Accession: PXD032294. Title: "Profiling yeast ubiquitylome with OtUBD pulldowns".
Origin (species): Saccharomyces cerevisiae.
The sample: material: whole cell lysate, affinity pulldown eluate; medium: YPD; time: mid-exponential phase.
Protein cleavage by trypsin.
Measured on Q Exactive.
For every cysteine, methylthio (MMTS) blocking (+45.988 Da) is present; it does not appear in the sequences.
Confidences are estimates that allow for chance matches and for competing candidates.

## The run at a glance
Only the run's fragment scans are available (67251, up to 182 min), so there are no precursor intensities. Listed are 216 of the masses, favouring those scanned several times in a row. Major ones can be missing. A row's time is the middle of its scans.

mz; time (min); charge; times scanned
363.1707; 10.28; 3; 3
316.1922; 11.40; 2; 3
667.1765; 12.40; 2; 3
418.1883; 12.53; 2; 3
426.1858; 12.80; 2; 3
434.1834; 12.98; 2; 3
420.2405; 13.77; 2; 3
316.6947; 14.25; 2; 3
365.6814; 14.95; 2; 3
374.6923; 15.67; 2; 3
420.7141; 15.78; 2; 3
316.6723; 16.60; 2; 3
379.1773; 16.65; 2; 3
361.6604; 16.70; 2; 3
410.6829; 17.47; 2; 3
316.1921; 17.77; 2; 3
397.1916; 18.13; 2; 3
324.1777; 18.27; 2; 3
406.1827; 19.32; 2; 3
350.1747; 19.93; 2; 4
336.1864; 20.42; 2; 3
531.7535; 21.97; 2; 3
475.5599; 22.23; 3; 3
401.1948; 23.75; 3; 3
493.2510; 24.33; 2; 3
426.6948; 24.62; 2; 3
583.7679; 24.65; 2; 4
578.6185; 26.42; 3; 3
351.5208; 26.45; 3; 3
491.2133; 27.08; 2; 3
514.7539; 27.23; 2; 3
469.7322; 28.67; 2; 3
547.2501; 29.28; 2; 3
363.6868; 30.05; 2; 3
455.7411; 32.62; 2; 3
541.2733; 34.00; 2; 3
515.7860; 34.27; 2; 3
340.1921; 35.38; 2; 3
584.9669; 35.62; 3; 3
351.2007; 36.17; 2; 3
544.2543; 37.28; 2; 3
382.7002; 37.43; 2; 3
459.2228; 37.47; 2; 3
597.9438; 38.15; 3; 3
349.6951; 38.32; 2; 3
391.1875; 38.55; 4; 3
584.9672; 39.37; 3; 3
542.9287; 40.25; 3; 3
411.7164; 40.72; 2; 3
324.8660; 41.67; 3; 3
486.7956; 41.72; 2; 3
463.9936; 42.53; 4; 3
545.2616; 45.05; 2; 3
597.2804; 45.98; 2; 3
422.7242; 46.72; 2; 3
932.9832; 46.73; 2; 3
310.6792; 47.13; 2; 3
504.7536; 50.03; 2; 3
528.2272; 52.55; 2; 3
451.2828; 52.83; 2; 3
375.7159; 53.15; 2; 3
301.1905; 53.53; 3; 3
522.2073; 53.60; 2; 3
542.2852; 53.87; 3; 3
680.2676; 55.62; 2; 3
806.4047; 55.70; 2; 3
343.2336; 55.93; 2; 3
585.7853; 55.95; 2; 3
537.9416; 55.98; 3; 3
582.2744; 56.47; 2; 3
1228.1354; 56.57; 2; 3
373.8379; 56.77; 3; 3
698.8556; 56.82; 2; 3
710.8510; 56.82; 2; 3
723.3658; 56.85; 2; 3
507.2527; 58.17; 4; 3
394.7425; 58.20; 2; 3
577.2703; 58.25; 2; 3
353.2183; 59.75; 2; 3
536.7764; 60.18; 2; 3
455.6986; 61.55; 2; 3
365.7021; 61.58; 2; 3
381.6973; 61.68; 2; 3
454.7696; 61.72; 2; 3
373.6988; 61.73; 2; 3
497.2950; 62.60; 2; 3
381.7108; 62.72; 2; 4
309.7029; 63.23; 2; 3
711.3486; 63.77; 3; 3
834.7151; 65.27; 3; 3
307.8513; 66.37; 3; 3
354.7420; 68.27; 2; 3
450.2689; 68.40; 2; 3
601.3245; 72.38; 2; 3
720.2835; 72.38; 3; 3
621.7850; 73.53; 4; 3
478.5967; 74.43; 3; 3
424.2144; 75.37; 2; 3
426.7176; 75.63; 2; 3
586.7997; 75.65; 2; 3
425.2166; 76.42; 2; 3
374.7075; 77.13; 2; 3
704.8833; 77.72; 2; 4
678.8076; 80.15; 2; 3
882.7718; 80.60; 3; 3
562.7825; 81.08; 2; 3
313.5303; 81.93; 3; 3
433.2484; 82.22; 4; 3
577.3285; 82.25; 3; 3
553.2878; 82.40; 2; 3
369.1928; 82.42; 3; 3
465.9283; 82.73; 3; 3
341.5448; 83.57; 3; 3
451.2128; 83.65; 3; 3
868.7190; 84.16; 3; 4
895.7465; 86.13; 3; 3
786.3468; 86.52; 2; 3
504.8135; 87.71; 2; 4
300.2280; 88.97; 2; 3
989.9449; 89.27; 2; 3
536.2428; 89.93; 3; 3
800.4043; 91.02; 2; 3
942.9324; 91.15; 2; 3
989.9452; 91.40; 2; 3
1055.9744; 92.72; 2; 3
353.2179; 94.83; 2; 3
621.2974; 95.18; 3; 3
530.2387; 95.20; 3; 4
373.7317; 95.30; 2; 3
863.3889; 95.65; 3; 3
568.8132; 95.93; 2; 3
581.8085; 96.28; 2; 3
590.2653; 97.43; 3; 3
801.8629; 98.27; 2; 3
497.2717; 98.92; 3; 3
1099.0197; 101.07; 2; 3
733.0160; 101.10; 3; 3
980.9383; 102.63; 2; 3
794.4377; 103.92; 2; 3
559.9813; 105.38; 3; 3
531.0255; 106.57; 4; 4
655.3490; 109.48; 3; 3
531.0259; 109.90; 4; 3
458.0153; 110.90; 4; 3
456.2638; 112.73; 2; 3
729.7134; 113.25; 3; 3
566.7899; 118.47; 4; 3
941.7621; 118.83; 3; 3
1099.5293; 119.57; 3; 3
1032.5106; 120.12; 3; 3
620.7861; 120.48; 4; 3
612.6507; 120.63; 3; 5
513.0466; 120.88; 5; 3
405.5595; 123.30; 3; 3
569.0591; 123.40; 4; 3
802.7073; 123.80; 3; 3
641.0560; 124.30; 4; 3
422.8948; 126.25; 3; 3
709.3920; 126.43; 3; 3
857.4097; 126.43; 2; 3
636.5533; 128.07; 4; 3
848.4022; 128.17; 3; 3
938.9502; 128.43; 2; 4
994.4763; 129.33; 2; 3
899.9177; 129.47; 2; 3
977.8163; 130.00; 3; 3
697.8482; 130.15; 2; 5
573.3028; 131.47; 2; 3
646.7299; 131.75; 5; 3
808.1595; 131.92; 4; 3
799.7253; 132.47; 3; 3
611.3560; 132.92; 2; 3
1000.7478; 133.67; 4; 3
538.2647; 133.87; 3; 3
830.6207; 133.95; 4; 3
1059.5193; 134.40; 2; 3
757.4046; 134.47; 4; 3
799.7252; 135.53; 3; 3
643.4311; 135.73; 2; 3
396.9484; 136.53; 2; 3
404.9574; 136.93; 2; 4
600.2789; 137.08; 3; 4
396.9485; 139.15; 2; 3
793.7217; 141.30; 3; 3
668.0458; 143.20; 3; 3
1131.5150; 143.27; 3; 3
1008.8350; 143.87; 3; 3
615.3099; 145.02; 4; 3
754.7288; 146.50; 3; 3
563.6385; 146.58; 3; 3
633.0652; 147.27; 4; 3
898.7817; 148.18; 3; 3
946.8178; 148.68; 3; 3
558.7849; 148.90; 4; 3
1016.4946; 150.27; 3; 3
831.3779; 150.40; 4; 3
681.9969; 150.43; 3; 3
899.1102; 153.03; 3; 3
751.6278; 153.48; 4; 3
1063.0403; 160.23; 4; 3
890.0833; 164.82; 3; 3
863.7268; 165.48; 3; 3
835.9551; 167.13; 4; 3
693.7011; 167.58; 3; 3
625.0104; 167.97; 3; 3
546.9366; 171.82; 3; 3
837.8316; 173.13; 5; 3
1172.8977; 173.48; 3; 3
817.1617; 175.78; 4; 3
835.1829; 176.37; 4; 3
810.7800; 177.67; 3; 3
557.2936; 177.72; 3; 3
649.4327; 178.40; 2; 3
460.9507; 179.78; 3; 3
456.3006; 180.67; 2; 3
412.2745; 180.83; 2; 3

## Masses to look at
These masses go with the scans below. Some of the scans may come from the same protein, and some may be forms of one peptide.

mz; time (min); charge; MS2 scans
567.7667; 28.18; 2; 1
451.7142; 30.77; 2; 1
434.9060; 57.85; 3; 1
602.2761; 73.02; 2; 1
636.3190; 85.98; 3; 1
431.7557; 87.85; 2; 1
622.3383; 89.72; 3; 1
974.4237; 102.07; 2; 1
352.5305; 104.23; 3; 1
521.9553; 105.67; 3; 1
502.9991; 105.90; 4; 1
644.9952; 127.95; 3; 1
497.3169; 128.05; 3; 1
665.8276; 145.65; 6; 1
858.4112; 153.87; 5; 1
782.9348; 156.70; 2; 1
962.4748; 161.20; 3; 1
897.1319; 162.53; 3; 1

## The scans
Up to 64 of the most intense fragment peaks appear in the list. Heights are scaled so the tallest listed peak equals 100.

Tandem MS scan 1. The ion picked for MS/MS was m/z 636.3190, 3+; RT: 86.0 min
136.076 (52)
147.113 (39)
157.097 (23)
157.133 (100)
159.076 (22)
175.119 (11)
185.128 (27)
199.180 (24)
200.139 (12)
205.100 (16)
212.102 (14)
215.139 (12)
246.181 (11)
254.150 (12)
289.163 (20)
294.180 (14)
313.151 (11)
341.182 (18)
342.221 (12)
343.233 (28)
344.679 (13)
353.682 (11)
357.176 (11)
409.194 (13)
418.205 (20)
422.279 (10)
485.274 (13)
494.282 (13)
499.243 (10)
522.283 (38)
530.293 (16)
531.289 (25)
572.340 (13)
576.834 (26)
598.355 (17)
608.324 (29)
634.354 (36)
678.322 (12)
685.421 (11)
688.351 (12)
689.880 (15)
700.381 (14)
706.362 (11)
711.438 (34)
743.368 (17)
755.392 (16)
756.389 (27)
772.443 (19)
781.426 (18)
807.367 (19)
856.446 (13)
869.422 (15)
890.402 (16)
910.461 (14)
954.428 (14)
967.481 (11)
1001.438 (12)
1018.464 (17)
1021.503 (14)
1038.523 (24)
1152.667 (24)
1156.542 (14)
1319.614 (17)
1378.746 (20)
Interpretation: DRHLPSYQEFPDKFK - 99%
Protein: Uncharacterized protein YMR315W (YMR315W, Q04869)
Peak assignments:
* 136.08 = Y immonium
* 147.11 = y1+
* 205.10 = b3++
* 294.18 = y2+
* 341.18 = PDK internal
* 344.68 = b6-H2O++
* 353.68 = b6++
* 409.19 = b3+
* 422.28 = y3+
* 494.28 = a4+
* 499.24 = b8++
* 522.28 = b4+
* 634.35 = y5+
* 688.35 = b6-H2O+
* 706.36 = b6+
* 781.43 = y6+
* 869.42 = b7+
* 910.46 = y7+
* 1021.50 = y8-NH3+
* 1038.52 = y8+
Likely also present: KAAASTPEPNLKDLEPVK, charge 3, m/z 636.69; its peaks: b2+ 200.14, y2+ 246.18, y3+ 343.23, b6+ 530.29, y6+ 700.38, b8+ 756.39, b10+ 967.48, y12+ 1378.75

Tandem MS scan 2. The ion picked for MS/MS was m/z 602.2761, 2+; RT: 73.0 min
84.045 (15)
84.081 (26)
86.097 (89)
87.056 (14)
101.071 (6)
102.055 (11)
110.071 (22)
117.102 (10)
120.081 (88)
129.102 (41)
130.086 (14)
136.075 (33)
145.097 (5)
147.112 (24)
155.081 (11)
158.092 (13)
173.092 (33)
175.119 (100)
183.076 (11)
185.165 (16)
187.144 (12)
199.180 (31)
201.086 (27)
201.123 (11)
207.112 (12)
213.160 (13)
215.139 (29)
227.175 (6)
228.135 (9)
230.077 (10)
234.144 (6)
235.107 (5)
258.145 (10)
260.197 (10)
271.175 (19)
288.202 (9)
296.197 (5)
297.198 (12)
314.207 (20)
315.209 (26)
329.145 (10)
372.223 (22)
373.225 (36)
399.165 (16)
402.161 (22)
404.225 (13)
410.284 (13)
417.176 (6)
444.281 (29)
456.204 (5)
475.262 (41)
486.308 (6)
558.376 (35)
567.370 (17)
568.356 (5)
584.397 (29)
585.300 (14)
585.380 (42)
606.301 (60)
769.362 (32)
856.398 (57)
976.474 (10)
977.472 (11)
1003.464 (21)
Interpretation: EAFSYMATQR - 99%
Protein: Protein AST1 (AST1, P35183) (or a close relative)
Peak assignments:
* 84.05 = E-H2O immonium
* 101.07 = Q immonium
* 102.06 = a1+
* 120.08 = F immonium
* 136.08 = Y immonium
* 158.09 = y1-NH3+
* 173.09 = a2+
* 175.12 = y1+
* 183.08 = b2-H2O+
* 201.09 = b2+
* 404.23 = y3+
* 417.18 = b4-H2O+
* 475.26 = y4+
* 606.30 = y5+
* 769.36 = y6+
* 856.40 = y7+
* 1003.46 = y8+

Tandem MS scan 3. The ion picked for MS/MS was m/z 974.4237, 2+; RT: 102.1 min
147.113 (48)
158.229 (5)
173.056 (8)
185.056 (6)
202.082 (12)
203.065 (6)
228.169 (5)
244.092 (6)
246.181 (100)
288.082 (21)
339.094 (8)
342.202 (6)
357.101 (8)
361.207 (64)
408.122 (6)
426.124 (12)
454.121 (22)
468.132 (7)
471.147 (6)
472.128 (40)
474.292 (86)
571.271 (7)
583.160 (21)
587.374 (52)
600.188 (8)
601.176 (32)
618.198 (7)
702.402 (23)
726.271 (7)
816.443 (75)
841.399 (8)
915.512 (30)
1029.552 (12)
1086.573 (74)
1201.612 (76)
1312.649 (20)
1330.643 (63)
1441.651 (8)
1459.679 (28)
Interpretation: GDDSNEEDGNVNDILDVK - 99%
Protein: Bile pigment transporter 1 (BPT1, P14772)
Peak assignments:
* 147.11 = y1+
* 173.06 = b2+
* 185.06 = DS-H2O internal
* 202.08 = SN internal
* 203.07 = DS internal
* 228.17 = y2-H2O+
* 244.09 = NE internal
* 246.18 = y2+
* 288.08 = b3+
* 342.20 = DIL internal
* 357.10 = b4-H2O+
* 361.21 = y3+
* 471.15 = b5-H2O+
* 472.13 = b5-NH3+
* 474.29 = y4+
* 587.37 = y5+
* 600.19 = b6-H2O+
* 601.18 = b6-NH3+
* 618.20 = b6+
* 702.40 = y6+
* 816.44 = y7+
* 915.51 = y8+
* 1029.55 = y9+
* 1086.57 = y10+
* 1201.61 = y11+
* 1330.64 = y12+
* 1459.68 = y13+

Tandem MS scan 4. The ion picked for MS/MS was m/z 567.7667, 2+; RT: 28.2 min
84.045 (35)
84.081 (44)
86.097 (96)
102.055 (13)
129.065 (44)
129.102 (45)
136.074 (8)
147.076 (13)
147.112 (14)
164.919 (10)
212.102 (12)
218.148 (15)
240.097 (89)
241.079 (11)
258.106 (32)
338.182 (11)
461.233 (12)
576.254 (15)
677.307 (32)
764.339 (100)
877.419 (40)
Interpretation: EQISTDNEAK - 99%
Protein: Inner nuclear membrane protein HEH2 (HEH2, Q03281)
Peak assignments:
* 84.05 = E-H2O immonium
* 84.08 = K-NH3 immonium
* 86.10 = L/I immonium
* 102.06 = a1+
* 129.10 = y1-H2O+
* 147.11 = y1+
* 218.15 = y2+
* 240.10 = b2-H2O+
* 241.08 = b2-NH3+
* 258.11 = b2+
* 461.23 = y4+
* 576.25 = y5+
* 677.31 = y6+
* 764.34 = y7+
* 877.42 = y8+

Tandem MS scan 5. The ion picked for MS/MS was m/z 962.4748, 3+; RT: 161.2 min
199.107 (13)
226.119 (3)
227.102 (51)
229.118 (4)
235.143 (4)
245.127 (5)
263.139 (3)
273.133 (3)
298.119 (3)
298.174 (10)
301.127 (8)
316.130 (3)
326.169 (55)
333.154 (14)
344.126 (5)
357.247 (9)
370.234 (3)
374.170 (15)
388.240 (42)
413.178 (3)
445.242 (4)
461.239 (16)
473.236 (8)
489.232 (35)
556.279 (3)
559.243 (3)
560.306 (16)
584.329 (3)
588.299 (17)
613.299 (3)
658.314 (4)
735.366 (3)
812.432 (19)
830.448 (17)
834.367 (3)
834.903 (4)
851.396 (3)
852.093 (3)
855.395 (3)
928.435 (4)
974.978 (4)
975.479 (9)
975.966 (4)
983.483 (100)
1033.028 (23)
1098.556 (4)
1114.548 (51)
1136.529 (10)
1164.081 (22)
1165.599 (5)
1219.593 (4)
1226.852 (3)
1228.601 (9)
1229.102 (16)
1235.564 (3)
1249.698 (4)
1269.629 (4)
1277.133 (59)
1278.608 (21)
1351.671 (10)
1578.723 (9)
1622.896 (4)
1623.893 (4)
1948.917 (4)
Interpretation: GQFPEVYVPTVFENYVADVEVDGRR - 90%
Protein: GTP-binding protein RHO1 (RHO1, P06780)
Peak assignments:
* 199.11 = PT internal
* 227.10 = PE internal
* 229.12 = EV internal
* 235.14 = VY-CO internal
* 245.13 = FP internal
* 263.14 = VY internal
* 298.17 = VPT internal
* 316.13 = b3-NH3+
* 326.17 = PEV internal
* 333.15 = b3+
* 374.17 = FPE internal
* 388.24 = y3+
* 413.18 = b4-NH3+
* 445.24 = PTVF internal
* 461.24 = YVPT internal
* 473.24 = y8++
* 489.23 = PEVY internal
* 559.24 = b5+
* 584.33 = y5-H2O+
* 588.30 = PEVYV internal
* 658.31 = b6+
* 812.43 = y7-H2O+
* 830.45 = y7+
* 834.90 = y14++
* 928.44 = y8-NH3+
* 974.98 = y17-NH3++
* 975.48 = y17-NH3++ iso1
* 983.48 = y17++
* 1033.03 = y18++
* 1098.56 = y10-NH3+
* 1114.55 = y19++
* 1164.08 = y20++
* 1219.59 = y21-H2O++
* 1228.60 = y21++
* 1229.10 = y21++ iso1
* 1277.13 = y22++
* 1948.92 = y17-NH3+

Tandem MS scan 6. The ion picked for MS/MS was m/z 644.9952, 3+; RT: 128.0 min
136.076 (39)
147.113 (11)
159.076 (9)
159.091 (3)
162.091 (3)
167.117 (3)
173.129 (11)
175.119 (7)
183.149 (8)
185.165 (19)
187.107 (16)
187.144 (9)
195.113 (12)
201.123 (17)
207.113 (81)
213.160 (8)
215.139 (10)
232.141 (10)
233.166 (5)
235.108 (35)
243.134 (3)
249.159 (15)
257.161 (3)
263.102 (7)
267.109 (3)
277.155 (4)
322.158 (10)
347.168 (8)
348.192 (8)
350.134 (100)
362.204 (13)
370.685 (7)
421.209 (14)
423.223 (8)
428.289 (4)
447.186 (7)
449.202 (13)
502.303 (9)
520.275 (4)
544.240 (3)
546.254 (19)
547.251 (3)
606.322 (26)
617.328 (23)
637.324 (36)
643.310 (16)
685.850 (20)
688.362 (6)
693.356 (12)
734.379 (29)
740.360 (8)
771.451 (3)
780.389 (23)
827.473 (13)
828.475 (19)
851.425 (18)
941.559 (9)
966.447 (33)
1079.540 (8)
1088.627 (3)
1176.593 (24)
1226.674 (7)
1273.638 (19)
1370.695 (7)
Interpretation: DDIIWLPLDFETNGKR isolated at M+1 - 50%
Protein: Inner nuclear membrane protein HEH2 (HEH2, Q03281), if the peptide is right
Peak assignments:
* 159.09 = W immonium
* 175.12 = y1+
* 606.32 = y15+++
* 643.31 = b5+
* 851.43 = y7+
* 966.45 = y8+
* 1079.54 = y9+
* 1176.59 = y10+

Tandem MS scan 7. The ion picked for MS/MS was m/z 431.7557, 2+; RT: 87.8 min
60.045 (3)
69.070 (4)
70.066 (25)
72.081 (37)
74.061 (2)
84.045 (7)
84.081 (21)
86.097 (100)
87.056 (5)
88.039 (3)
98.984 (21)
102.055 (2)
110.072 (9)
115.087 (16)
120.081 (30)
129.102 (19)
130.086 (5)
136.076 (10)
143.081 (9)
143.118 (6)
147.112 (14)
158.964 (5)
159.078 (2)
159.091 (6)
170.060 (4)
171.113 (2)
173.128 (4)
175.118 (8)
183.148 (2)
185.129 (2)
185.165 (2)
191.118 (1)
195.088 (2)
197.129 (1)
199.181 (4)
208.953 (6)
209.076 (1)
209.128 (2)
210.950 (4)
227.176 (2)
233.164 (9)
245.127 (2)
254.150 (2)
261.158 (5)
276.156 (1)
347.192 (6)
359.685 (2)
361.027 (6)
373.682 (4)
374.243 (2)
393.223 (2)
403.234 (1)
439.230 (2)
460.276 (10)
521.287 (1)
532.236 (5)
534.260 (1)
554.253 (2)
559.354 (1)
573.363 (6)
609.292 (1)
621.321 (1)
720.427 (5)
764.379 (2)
Interpretation: AAFLLAEK - 99%
Protein: UPF0592 protein YDL073W (YDL073W, Q07454)
Peak assignments:
* 84.05 = E-H2O immonium
* 84.08 = K-NH3 immonium
* 86.10 = L/I immonium
* 102.06 = E immonium
* 115.09 = a2+
* 120.08 = F immonium
* 129.10 = y1-H2O+
* 130.09 = y1-NH3+
* 143.08 = b2+
* 147.11 = y1+
* 185.13 = LA internal
* 199.18 = LL-CO internal
* 227.18 = LL internal
* 233.16 = FL-CO internal
* 261.16 = FL internal
* 276.16 = y2+
* 347.19 = y3+
* 374.24 = FLL internal
* 403.23 = b4+
* 460.28 = y4+
* 573.36 = y5+
* 720.43 = y6+

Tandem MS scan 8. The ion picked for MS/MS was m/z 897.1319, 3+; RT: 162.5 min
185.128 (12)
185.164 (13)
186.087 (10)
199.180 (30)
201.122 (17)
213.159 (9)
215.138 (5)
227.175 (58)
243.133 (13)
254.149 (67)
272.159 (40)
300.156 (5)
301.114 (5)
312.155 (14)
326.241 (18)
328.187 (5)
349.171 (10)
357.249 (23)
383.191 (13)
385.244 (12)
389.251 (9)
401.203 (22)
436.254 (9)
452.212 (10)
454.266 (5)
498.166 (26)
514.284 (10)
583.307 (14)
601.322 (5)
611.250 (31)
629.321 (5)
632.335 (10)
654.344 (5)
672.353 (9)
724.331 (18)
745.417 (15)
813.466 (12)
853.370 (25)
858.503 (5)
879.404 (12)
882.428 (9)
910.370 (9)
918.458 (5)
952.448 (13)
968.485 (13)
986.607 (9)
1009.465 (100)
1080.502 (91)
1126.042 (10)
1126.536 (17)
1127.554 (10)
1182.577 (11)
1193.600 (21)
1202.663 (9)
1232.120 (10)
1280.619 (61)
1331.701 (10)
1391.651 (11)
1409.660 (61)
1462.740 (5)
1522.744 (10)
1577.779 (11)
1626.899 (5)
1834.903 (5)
Interpretation: ILVLDEATASVDMETDKIIQDTIR - 90%
Protein: Bile pigment transporter 1 (BPT1, P14772)
Peak assignments:
* 199.18 = a2+
* 227.18 = b2+
* 326.24 = b3+
* 328.19 = VLD internal
* 389.25 = y3+
* 632.34 = y5+
* 745.42 = y6+
* 858.50 = y7+
* 968.49 = y17++
* 986.61 = y8+
* 1126.04 = y20++
* 1126.54 = y20++ iso1
* 1182.58 = y21++
* 1202.66 = y10+
* 1232.12 = y22++
* 1331.70 = y11+
* 1462.74 = y12+
* 1577.78 = y13+
* 1834.90 = y16+

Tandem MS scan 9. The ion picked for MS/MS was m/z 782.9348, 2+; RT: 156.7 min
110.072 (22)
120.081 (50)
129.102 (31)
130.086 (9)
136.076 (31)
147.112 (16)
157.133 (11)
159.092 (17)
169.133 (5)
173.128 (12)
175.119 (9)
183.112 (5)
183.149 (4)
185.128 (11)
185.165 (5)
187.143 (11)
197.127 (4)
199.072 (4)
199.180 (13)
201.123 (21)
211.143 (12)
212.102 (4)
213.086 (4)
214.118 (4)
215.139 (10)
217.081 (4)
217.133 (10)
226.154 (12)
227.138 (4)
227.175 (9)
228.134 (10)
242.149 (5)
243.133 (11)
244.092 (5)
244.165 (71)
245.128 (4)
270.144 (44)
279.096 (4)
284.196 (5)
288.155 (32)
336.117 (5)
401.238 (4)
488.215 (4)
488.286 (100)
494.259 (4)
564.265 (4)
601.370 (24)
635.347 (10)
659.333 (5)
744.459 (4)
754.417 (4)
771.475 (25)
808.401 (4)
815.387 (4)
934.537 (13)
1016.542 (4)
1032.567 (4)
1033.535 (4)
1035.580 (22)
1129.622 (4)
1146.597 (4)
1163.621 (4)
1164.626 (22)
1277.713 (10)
Interpretation: SSILETYGIIPFPK - 98%
Protein: Inner nuclear membrane protein HEH2 (HEH2, Q03281)
Peak assignments:
* 120.08 = F immonium
* 129.10 = y1-H2O+
* 130.09 = y1-NH3+
* 136.08 = Y immonium
* 147.11 = y1+
* 173.13 = SI-CO internal
* 183.11 = SI-H2O internal
* 183.15 = IP-CO internal
* 199.18 = IL-CO internal
* 201.12 = SI internal
* 211.14 = IP internal
* 215.14 = LE-CO internal
* 217.13 = PF-CO internal
* 226.15 = y2-H2O+
* 227.14 = y2-NH3+
* 227.18 = IL internal
* 243.13 = LE internal
* 244.17 = y2+
* 245.13 = PF internal
* 270.14 = b3-H2O+
* 284.20 = GII internal
* 288.16 = b3+
* 401.24 = b4+
* 488.29 = y4+
* 601.37 = y5+
* 771.48 = y7+
* 934.54 = y8+
* 1035.58 = y9+
* 1164.63 = y10+
* 1277.71 = y11+

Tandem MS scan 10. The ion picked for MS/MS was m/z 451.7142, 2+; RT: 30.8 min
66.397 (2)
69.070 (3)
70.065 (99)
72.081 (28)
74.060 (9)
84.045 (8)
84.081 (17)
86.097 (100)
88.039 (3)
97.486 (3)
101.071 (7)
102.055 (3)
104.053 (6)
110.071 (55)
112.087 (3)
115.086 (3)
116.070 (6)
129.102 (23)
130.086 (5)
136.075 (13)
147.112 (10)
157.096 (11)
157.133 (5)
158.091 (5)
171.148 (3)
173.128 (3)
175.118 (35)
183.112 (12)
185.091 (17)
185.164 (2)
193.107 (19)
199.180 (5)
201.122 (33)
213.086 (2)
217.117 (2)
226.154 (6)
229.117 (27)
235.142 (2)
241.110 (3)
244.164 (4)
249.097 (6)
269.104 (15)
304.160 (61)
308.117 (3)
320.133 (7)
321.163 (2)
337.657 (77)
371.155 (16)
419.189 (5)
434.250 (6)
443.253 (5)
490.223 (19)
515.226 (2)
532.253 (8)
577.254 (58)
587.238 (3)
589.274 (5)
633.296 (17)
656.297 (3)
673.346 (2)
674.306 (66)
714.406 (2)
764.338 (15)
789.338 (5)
Interpretation: IDPSADER - 99%
Protein: Bile pigment transporter 1 (BPT1, P14772)
Peak assignments:
* 70.07 = P immonium
* 84.05 = E-H2O immonium
* 86.10 = L/I immonium
* 88.04 = D immonium
* 102.06 = E immonium
* 112.09 = R-NH3 immonium
* 157.10 = PS-CO internal
* 158.09 = y1-NH3+
* 175.12 = y1+
* 185.09 = PS internal
* 201.12 = a2+
* 213.09 = DP internal
* 229.12 = b2+
* 304.16 = y2+
* 337.66 = y6++
* 371.16 = DPSA internal
* 419.19 = y3+
* 490.22 = y4+
* 577.25 = y5+
* 656.30 = y6-H2O+
* 674.31 = y6+
* 789.34 = y7+

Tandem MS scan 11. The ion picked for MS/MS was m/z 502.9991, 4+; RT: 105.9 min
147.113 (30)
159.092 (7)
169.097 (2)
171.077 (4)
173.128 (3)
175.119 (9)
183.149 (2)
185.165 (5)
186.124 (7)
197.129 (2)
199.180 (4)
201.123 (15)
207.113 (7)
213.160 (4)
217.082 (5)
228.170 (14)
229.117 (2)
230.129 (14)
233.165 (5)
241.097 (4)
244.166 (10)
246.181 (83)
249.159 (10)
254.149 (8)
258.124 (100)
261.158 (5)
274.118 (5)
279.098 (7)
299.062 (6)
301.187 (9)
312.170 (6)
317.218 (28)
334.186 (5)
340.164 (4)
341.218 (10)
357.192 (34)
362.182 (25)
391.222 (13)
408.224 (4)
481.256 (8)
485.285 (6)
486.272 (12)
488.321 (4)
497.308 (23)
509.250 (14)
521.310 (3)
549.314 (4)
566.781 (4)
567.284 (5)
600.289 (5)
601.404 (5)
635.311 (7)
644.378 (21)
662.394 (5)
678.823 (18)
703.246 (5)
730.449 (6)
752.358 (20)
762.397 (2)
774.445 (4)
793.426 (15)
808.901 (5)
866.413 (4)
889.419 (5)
Interpretation: LYDIFSHSRPSWESQR isolated at M+1 - 90%
Protein: Inner nuclear membrane protein HEH2 (HEH2, Q03281)
Peak assignments:
* 159.09 = W immonium
* 175.12 = y1+
* 249.16 = a2+
* 566.78 = y9++
* 567.28 = y9++ iso1
* 600.29 = b10-NH3++
* 635.31 = y10++
* 678.82 = y11++
* 752.36 = y12++
* 808.90 = y13++
* 866.41 = y14++
* 889.42 = y7+

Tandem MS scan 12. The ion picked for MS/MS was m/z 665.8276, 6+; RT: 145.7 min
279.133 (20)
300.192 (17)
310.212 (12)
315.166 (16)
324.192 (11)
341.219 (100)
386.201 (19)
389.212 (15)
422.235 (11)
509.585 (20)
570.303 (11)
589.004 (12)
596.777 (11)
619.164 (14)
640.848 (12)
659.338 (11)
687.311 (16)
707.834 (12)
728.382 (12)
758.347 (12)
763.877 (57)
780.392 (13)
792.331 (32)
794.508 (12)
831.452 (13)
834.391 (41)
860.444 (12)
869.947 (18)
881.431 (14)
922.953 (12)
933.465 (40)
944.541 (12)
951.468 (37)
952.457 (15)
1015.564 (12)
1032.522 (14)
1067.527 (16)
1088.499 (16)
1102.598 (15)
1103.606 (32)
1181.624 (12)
Interpretation: HTDSVFAIGHHPNLPLVCTGGGDNLAHLWTSHSQPPK isolated at M+3 - 90%
Protein: Ribosome assembly protein SQT1 (SQT1, P35184)
Peak assignments:
* 310.21 = PLV internal
* 324.19 = y3-NH3+
* 341.22 = y3+
* 509.59 = b14+++
* 659.34 = y11++
* 687.31 = b6+
* 758.35 = b7+
* 763.88 = b14++
* 780.39 = y7+
* 860.44 = b16-NH3++
* 922.95 = y17++
* 951.47 = y18++
* 1067.53 = y9+

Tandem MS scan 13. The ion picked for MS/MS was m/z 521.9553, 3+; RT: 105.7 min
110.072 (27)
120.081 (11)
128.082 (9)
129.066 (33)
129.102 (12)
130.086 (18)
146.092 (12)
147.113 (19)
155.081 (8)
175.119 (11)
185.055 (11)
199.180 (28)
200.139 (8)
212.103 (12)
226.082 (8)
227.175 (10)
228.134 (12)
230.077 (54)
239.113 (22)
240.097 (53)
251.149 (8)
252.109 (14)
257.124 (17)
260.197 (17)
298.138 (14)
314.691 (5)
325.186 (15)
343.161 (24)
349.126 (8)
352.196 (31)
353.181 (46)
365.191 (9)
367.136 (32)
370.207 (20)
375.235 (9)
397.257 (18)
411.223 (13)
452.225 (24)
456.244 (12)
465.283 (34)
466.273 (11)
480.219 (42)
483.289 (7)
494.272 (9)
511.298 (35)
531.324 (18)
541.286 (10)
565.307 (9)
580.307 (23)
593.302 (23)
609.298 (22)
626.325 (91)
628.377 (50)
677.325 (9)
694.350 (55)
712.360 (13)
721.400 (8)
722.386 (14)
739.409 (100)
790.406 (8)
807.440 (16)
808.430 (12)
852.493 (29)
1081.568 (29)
Interpretation: not identified

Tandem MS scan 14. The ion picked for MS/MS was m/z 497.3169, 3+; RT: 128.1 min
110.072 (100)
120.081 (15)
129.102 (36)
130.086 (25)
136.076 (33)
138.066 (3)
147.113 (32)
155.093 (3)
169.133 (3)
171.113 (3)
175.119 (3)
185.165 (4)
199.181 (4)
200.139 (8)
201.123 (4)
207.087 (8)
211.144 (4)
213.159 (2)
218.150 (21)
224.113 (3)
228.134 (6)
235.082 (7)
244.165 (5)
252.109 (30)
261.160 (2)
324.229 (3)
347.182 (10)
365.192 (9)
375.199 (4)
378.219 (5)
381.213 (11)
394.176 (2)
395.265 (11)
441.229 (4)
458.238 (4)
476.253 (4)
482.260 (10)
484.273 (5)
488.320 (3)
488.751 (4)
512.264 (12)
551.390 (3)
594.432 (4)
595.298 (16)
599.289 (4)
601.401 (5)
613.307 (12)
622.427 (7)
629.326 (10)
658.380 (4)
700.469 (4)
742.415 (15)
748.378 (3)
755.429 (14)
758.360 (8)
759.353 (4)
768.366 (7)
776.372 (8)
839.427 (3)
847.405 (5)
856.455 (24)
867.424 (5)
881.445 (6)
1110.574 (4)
Interpretation: KVPLIAIPTELAPK - 90%
Protein: Protein SSD1 (SSD1, P24276)
Peak assignments:
* 129.10 = y1-H2O+
* 130.09 = y1-NH3+
* 147.11 = y1+
* 211.14 = b2-NH3+
* 244.17 = y2+
* 378.22 = y7++
* 551.39 = b5+
* 594.43 = a6+
* 622.43 = b6+
* 658.38 = y6+
* 755.43 = y7+

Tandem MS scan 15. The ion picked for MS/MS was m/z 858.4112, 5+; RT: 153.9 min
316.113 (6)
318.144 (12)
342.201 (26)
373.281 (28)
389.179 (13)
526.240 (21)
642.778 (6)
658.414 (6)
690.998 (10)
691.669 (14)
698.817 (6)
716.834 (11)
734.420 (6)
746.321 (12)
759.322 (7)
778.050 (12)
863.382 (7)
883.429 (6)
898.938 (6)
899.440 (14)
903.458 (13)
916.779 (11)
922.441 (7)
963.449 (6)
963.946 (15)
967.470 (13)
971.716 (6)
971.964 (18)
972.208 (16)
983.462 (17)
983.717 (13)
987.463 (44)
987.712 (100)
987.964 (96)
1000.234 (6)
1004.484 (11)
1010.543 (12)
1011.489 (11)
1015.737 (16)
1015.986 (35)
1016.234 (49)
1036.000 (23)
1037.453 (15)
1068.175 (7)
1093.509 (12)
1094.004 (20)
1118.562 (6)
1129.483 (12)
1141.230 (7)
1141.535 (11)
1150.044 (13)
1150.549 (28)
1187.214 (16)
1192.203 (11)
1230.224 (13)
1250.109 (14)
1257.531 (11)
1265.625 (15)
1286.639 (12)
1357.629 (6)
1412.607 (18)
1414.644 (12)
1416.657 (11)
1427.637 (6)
Interpretation: VELPYGAHGYSGFYTFSLLDHHYRPDM(+15.99)TTEEGLDLLK - 90%
Protein: Proteasome subunit beta type-4 (PRE1, P22141)
Peak assignments:
* 342.20 = b3+
* 373.28 = y3+
* 658.41 = y6+
* 691.00 = y17+++
* 898.94 = y15++
* 967.47 = y16++
* 1036.00 = y17++
* 1093.51 = y18++
* 1094.00 = y18++ iso1
* 1141.54 = y19-NH3++
* 1150.04 = y19++
* 1150.55 = y19++ iso1
* 1250.11 = y21++
* 1265.63 = y11+

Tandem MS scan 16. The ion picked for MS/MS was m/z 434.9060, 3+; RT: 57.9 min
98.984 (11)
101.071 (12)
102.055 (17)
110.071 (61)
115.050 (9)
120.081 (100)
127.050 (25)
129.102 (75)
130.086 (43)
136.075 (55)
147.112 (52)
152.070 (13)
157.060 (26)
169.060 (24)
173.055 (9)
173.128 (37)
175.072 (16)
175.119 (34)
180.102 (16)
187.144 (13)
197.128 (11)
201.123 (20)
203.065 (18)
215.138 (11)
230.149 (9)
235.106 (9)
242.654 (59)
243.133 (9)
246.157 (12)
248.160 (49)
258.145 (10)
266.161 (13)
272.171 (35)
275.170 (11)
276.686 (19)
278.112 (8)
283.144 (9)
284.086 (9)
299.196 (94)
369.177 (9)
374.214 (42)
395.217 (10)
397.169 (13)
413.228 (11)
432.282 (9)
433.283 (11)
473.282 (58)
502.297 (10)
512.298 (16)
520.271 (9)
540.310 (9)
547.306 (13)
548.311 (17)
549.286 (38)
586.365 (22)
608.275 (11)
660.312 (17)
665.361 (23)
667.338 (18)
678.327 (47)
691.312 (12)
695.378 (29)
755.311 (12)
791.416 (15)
Interpretation: HKFVLEDSVTK - 99%
Protein: Ribosome assembly protein SQT1 (SQT1, P35184)
Peak assignments:
* 102.06 = E immonium
* 110.07 = H immonium
* 120.08 = F immonium
* 129.10 = y1-H2O+
* 130.09 = y1-NH3+
* 147.11 = y1+
* 230.15 = y2-H2O+
* 248.16 = y2+
* 266.16 = b2+
* 395.22 = b3-H2O+
* 413.23 = b3+
* 512.30 = b4+
* 549.29 = y5+
* 660.31 = y6-H2O+
* 678.33 = y6+
* 791.42 = y7+

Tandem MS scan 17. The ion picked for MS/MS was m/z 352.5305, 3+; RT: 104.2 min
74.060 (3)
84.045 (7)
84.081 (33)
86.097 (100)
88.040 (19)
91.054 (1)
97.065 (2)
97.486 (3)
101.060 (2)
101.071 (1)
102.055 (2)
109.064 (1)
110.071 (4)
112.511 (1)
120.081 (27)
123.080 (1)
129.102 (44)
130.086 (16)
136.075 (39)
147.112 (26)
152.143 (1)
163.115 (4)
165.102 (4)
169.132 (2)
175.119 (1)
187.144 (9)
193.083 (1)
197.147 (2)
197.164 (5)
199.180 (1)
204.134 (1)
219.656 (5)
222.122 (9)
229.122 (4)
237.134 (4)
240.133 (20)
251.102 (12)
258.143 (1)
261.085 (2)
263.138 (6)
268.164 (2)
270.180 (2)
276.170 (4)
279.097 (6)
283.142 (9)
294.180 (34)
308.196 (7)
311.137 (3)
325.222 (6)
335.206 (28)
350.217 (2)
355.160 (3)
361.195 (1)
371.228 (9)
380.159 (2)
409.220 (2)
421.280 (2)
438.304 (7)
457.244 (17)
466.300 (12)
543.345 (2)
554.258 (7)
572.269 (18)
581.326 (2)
Interpretation: EKLLDYFK - 99%
Protein: Ketol-acid reductoisomerase, mitochondrial (ILV5, P06168)
Peak assignments:
* 74.06 = y1++
* 84.05 = E-H2O immonium
* 84.08 = K-NH3 immonium
* 86.10 = L/I immonium
* 88.04 = D immonium
* 102.06 = a1+
* 120.08 = F immonium
* 129.10 = y1-H2O+
* 130.09 = y1-NH3+
* 136.08 = Y immonium
* 147.11 = y1+
* 229.12 = y3++
* 240.13 = b2-H2O+
* 251.10 = DY-CO internal
* 258.14 = b2+
* 276.17 = y2-H2O+
* 279.10 = DY internal
* 283.14 = YF-CO internal
* 294.18 = y2+
* 311.14 = YF internal
* 371.23 = b3+
* 457.24 = y3+
* 466.30 = b4-H2O+
* 554.26 = y4-H2O+
* 572.27 = y4+
* 581.33 = b5-H2O+

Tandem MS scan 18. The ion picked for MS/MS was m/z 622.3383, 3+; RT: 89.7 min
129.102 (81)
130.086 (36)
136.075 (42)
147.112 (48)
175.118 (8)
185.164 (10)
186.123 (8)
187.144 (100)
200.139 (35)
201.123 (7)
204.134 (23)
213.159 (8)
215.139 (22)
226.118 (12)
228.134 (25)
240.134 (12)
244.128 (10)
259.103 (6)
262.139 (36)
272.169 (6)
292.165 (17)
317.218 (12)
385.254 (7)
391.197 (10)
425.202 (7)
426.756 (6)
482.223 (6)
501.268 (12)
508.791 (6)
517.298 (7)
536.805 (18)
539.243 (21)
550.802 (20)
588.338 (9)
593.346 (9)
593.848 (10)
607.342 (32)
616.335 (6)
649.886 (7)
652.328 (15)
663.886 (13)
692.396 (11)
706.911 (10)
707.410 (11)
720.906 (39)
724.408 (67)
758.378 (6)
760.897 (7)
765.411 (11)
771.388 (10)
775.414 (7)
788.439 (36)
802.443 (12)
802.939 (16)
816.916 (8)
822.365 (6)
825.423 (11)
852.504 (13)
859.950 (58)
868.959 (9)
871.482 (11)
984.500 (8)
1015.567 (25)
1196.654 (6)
Interpretation: SRRPYQVNVLIGGYDK - 99%
Protein: Proteasome subunit beta type-4 (PRE1, P22141)
Peak assignments:
* 129.10 = y1-H2O+
* 130.09 = y1-NH3+
* 136.08 = Y immonium
* 147.11 = y1+
* 185.16 = VL-CO internal
* 200.14 = QV-CO internal
* 213.16 = VL internal
* 228.13 = QV internal
* 244.13 = y2-H2O+
* 262.14 = y2+
* 391.20 = YQV internal
* 425.20 = y3+
* 482.22 = y4+
* 501.27 = b8++
* 539.24 = y5+
* 550.80 = b9++
* 607.34 = b10++
* 616.34 = precursor-H2O+++
* 652.33 = y6+
* 663.89 = b11++
* 692.40 = b12++
* 720.91 = b13++
* 765.41 = y7+
* 771.39 = b6-NH3+
* 802.44 = b14++
* 802.94 = b14++ iso1
* 859.95 = b15++
* 984.50 = b8-NH3+
* 1196.65 = b10-NH3+

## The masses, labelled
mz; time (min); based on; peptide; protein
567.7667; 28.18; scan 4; EQISTDNEAK; HEH2
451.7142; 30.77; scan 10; IDPSADER; BPT1
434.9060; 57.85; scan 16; HKFVLEDSVTK; SQT1
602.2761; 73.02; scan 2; EAFSYMATQR; AST1 (or a close relative)
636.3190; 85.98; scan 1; DRHLPSYQEFPDKFK; YMR315W
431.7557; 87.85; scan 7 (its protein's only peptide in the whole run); AAFLLAEK; YDL073W (rests on one peptide)
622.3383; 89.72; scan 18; SRRPYQVNVLIGGYDK; PRE1
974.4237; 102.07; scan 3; GDDSNEEDGNVNDILDVK; BPT1
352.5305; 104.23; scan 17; EKLLDYFK; ILV5
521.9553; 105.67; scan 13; unknown; -
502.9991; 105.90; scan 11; LYDIFSHSRPSWESQR isolated at M+1; HEH2
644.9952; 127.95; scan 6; DDIIWLPLDFETNGKR isolated at M+1 (only a guess); HEH2, if the peptide is right
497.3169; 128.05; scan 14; KVPLIAIPTELAPK; SSD1
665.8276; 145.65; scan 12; HTDSVFAIGHHPNLPLVCTGGGDNLAHLWTSHSQPPK isolated at M+3; SQT1
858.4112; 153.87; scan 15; VELPYGAHGYSGFYTFSLLDHHYRPDM(+15.99)TTEEGLDLLK; PRE1
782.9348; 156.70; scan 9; SSILETYGIIPFPK; HEH2
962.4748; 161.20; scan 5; GQFPEVYVPTVFENYVADVEVDGRR; RHO1
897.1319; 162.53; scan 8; ILVLDEATASVDMETDKIIQDTIR; BPT1

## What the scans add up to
- Scans 3, 8 and 10: 3 peptides of Bile pigment transporter 1 (BPT1, P14772). These scans cover residues 603-610, 1431-1448 and 1476-1499 of its 1559 residues.
- Scans 4, 9 and 11: 3 peptides of Inner nuclear membrane protein HEH2 (HEH2, Q03281). These scans cover residues 106-115, 406-419 and 467-482 of its 663 residues. Scan 6 may belong here too.
- Scans 12 and 16: 2 peptides of Ribosome assembly protein SQT1 (SQT1, P35184). These scans cover residues 64-100 and 347-357 of its 431 residues.
- Scans 15 and 18: 2 peptides of Proteasome subunit beta type-4 (PRE1, P22141). These scans cover residues 94-109 and 126-162 of its 198 residues.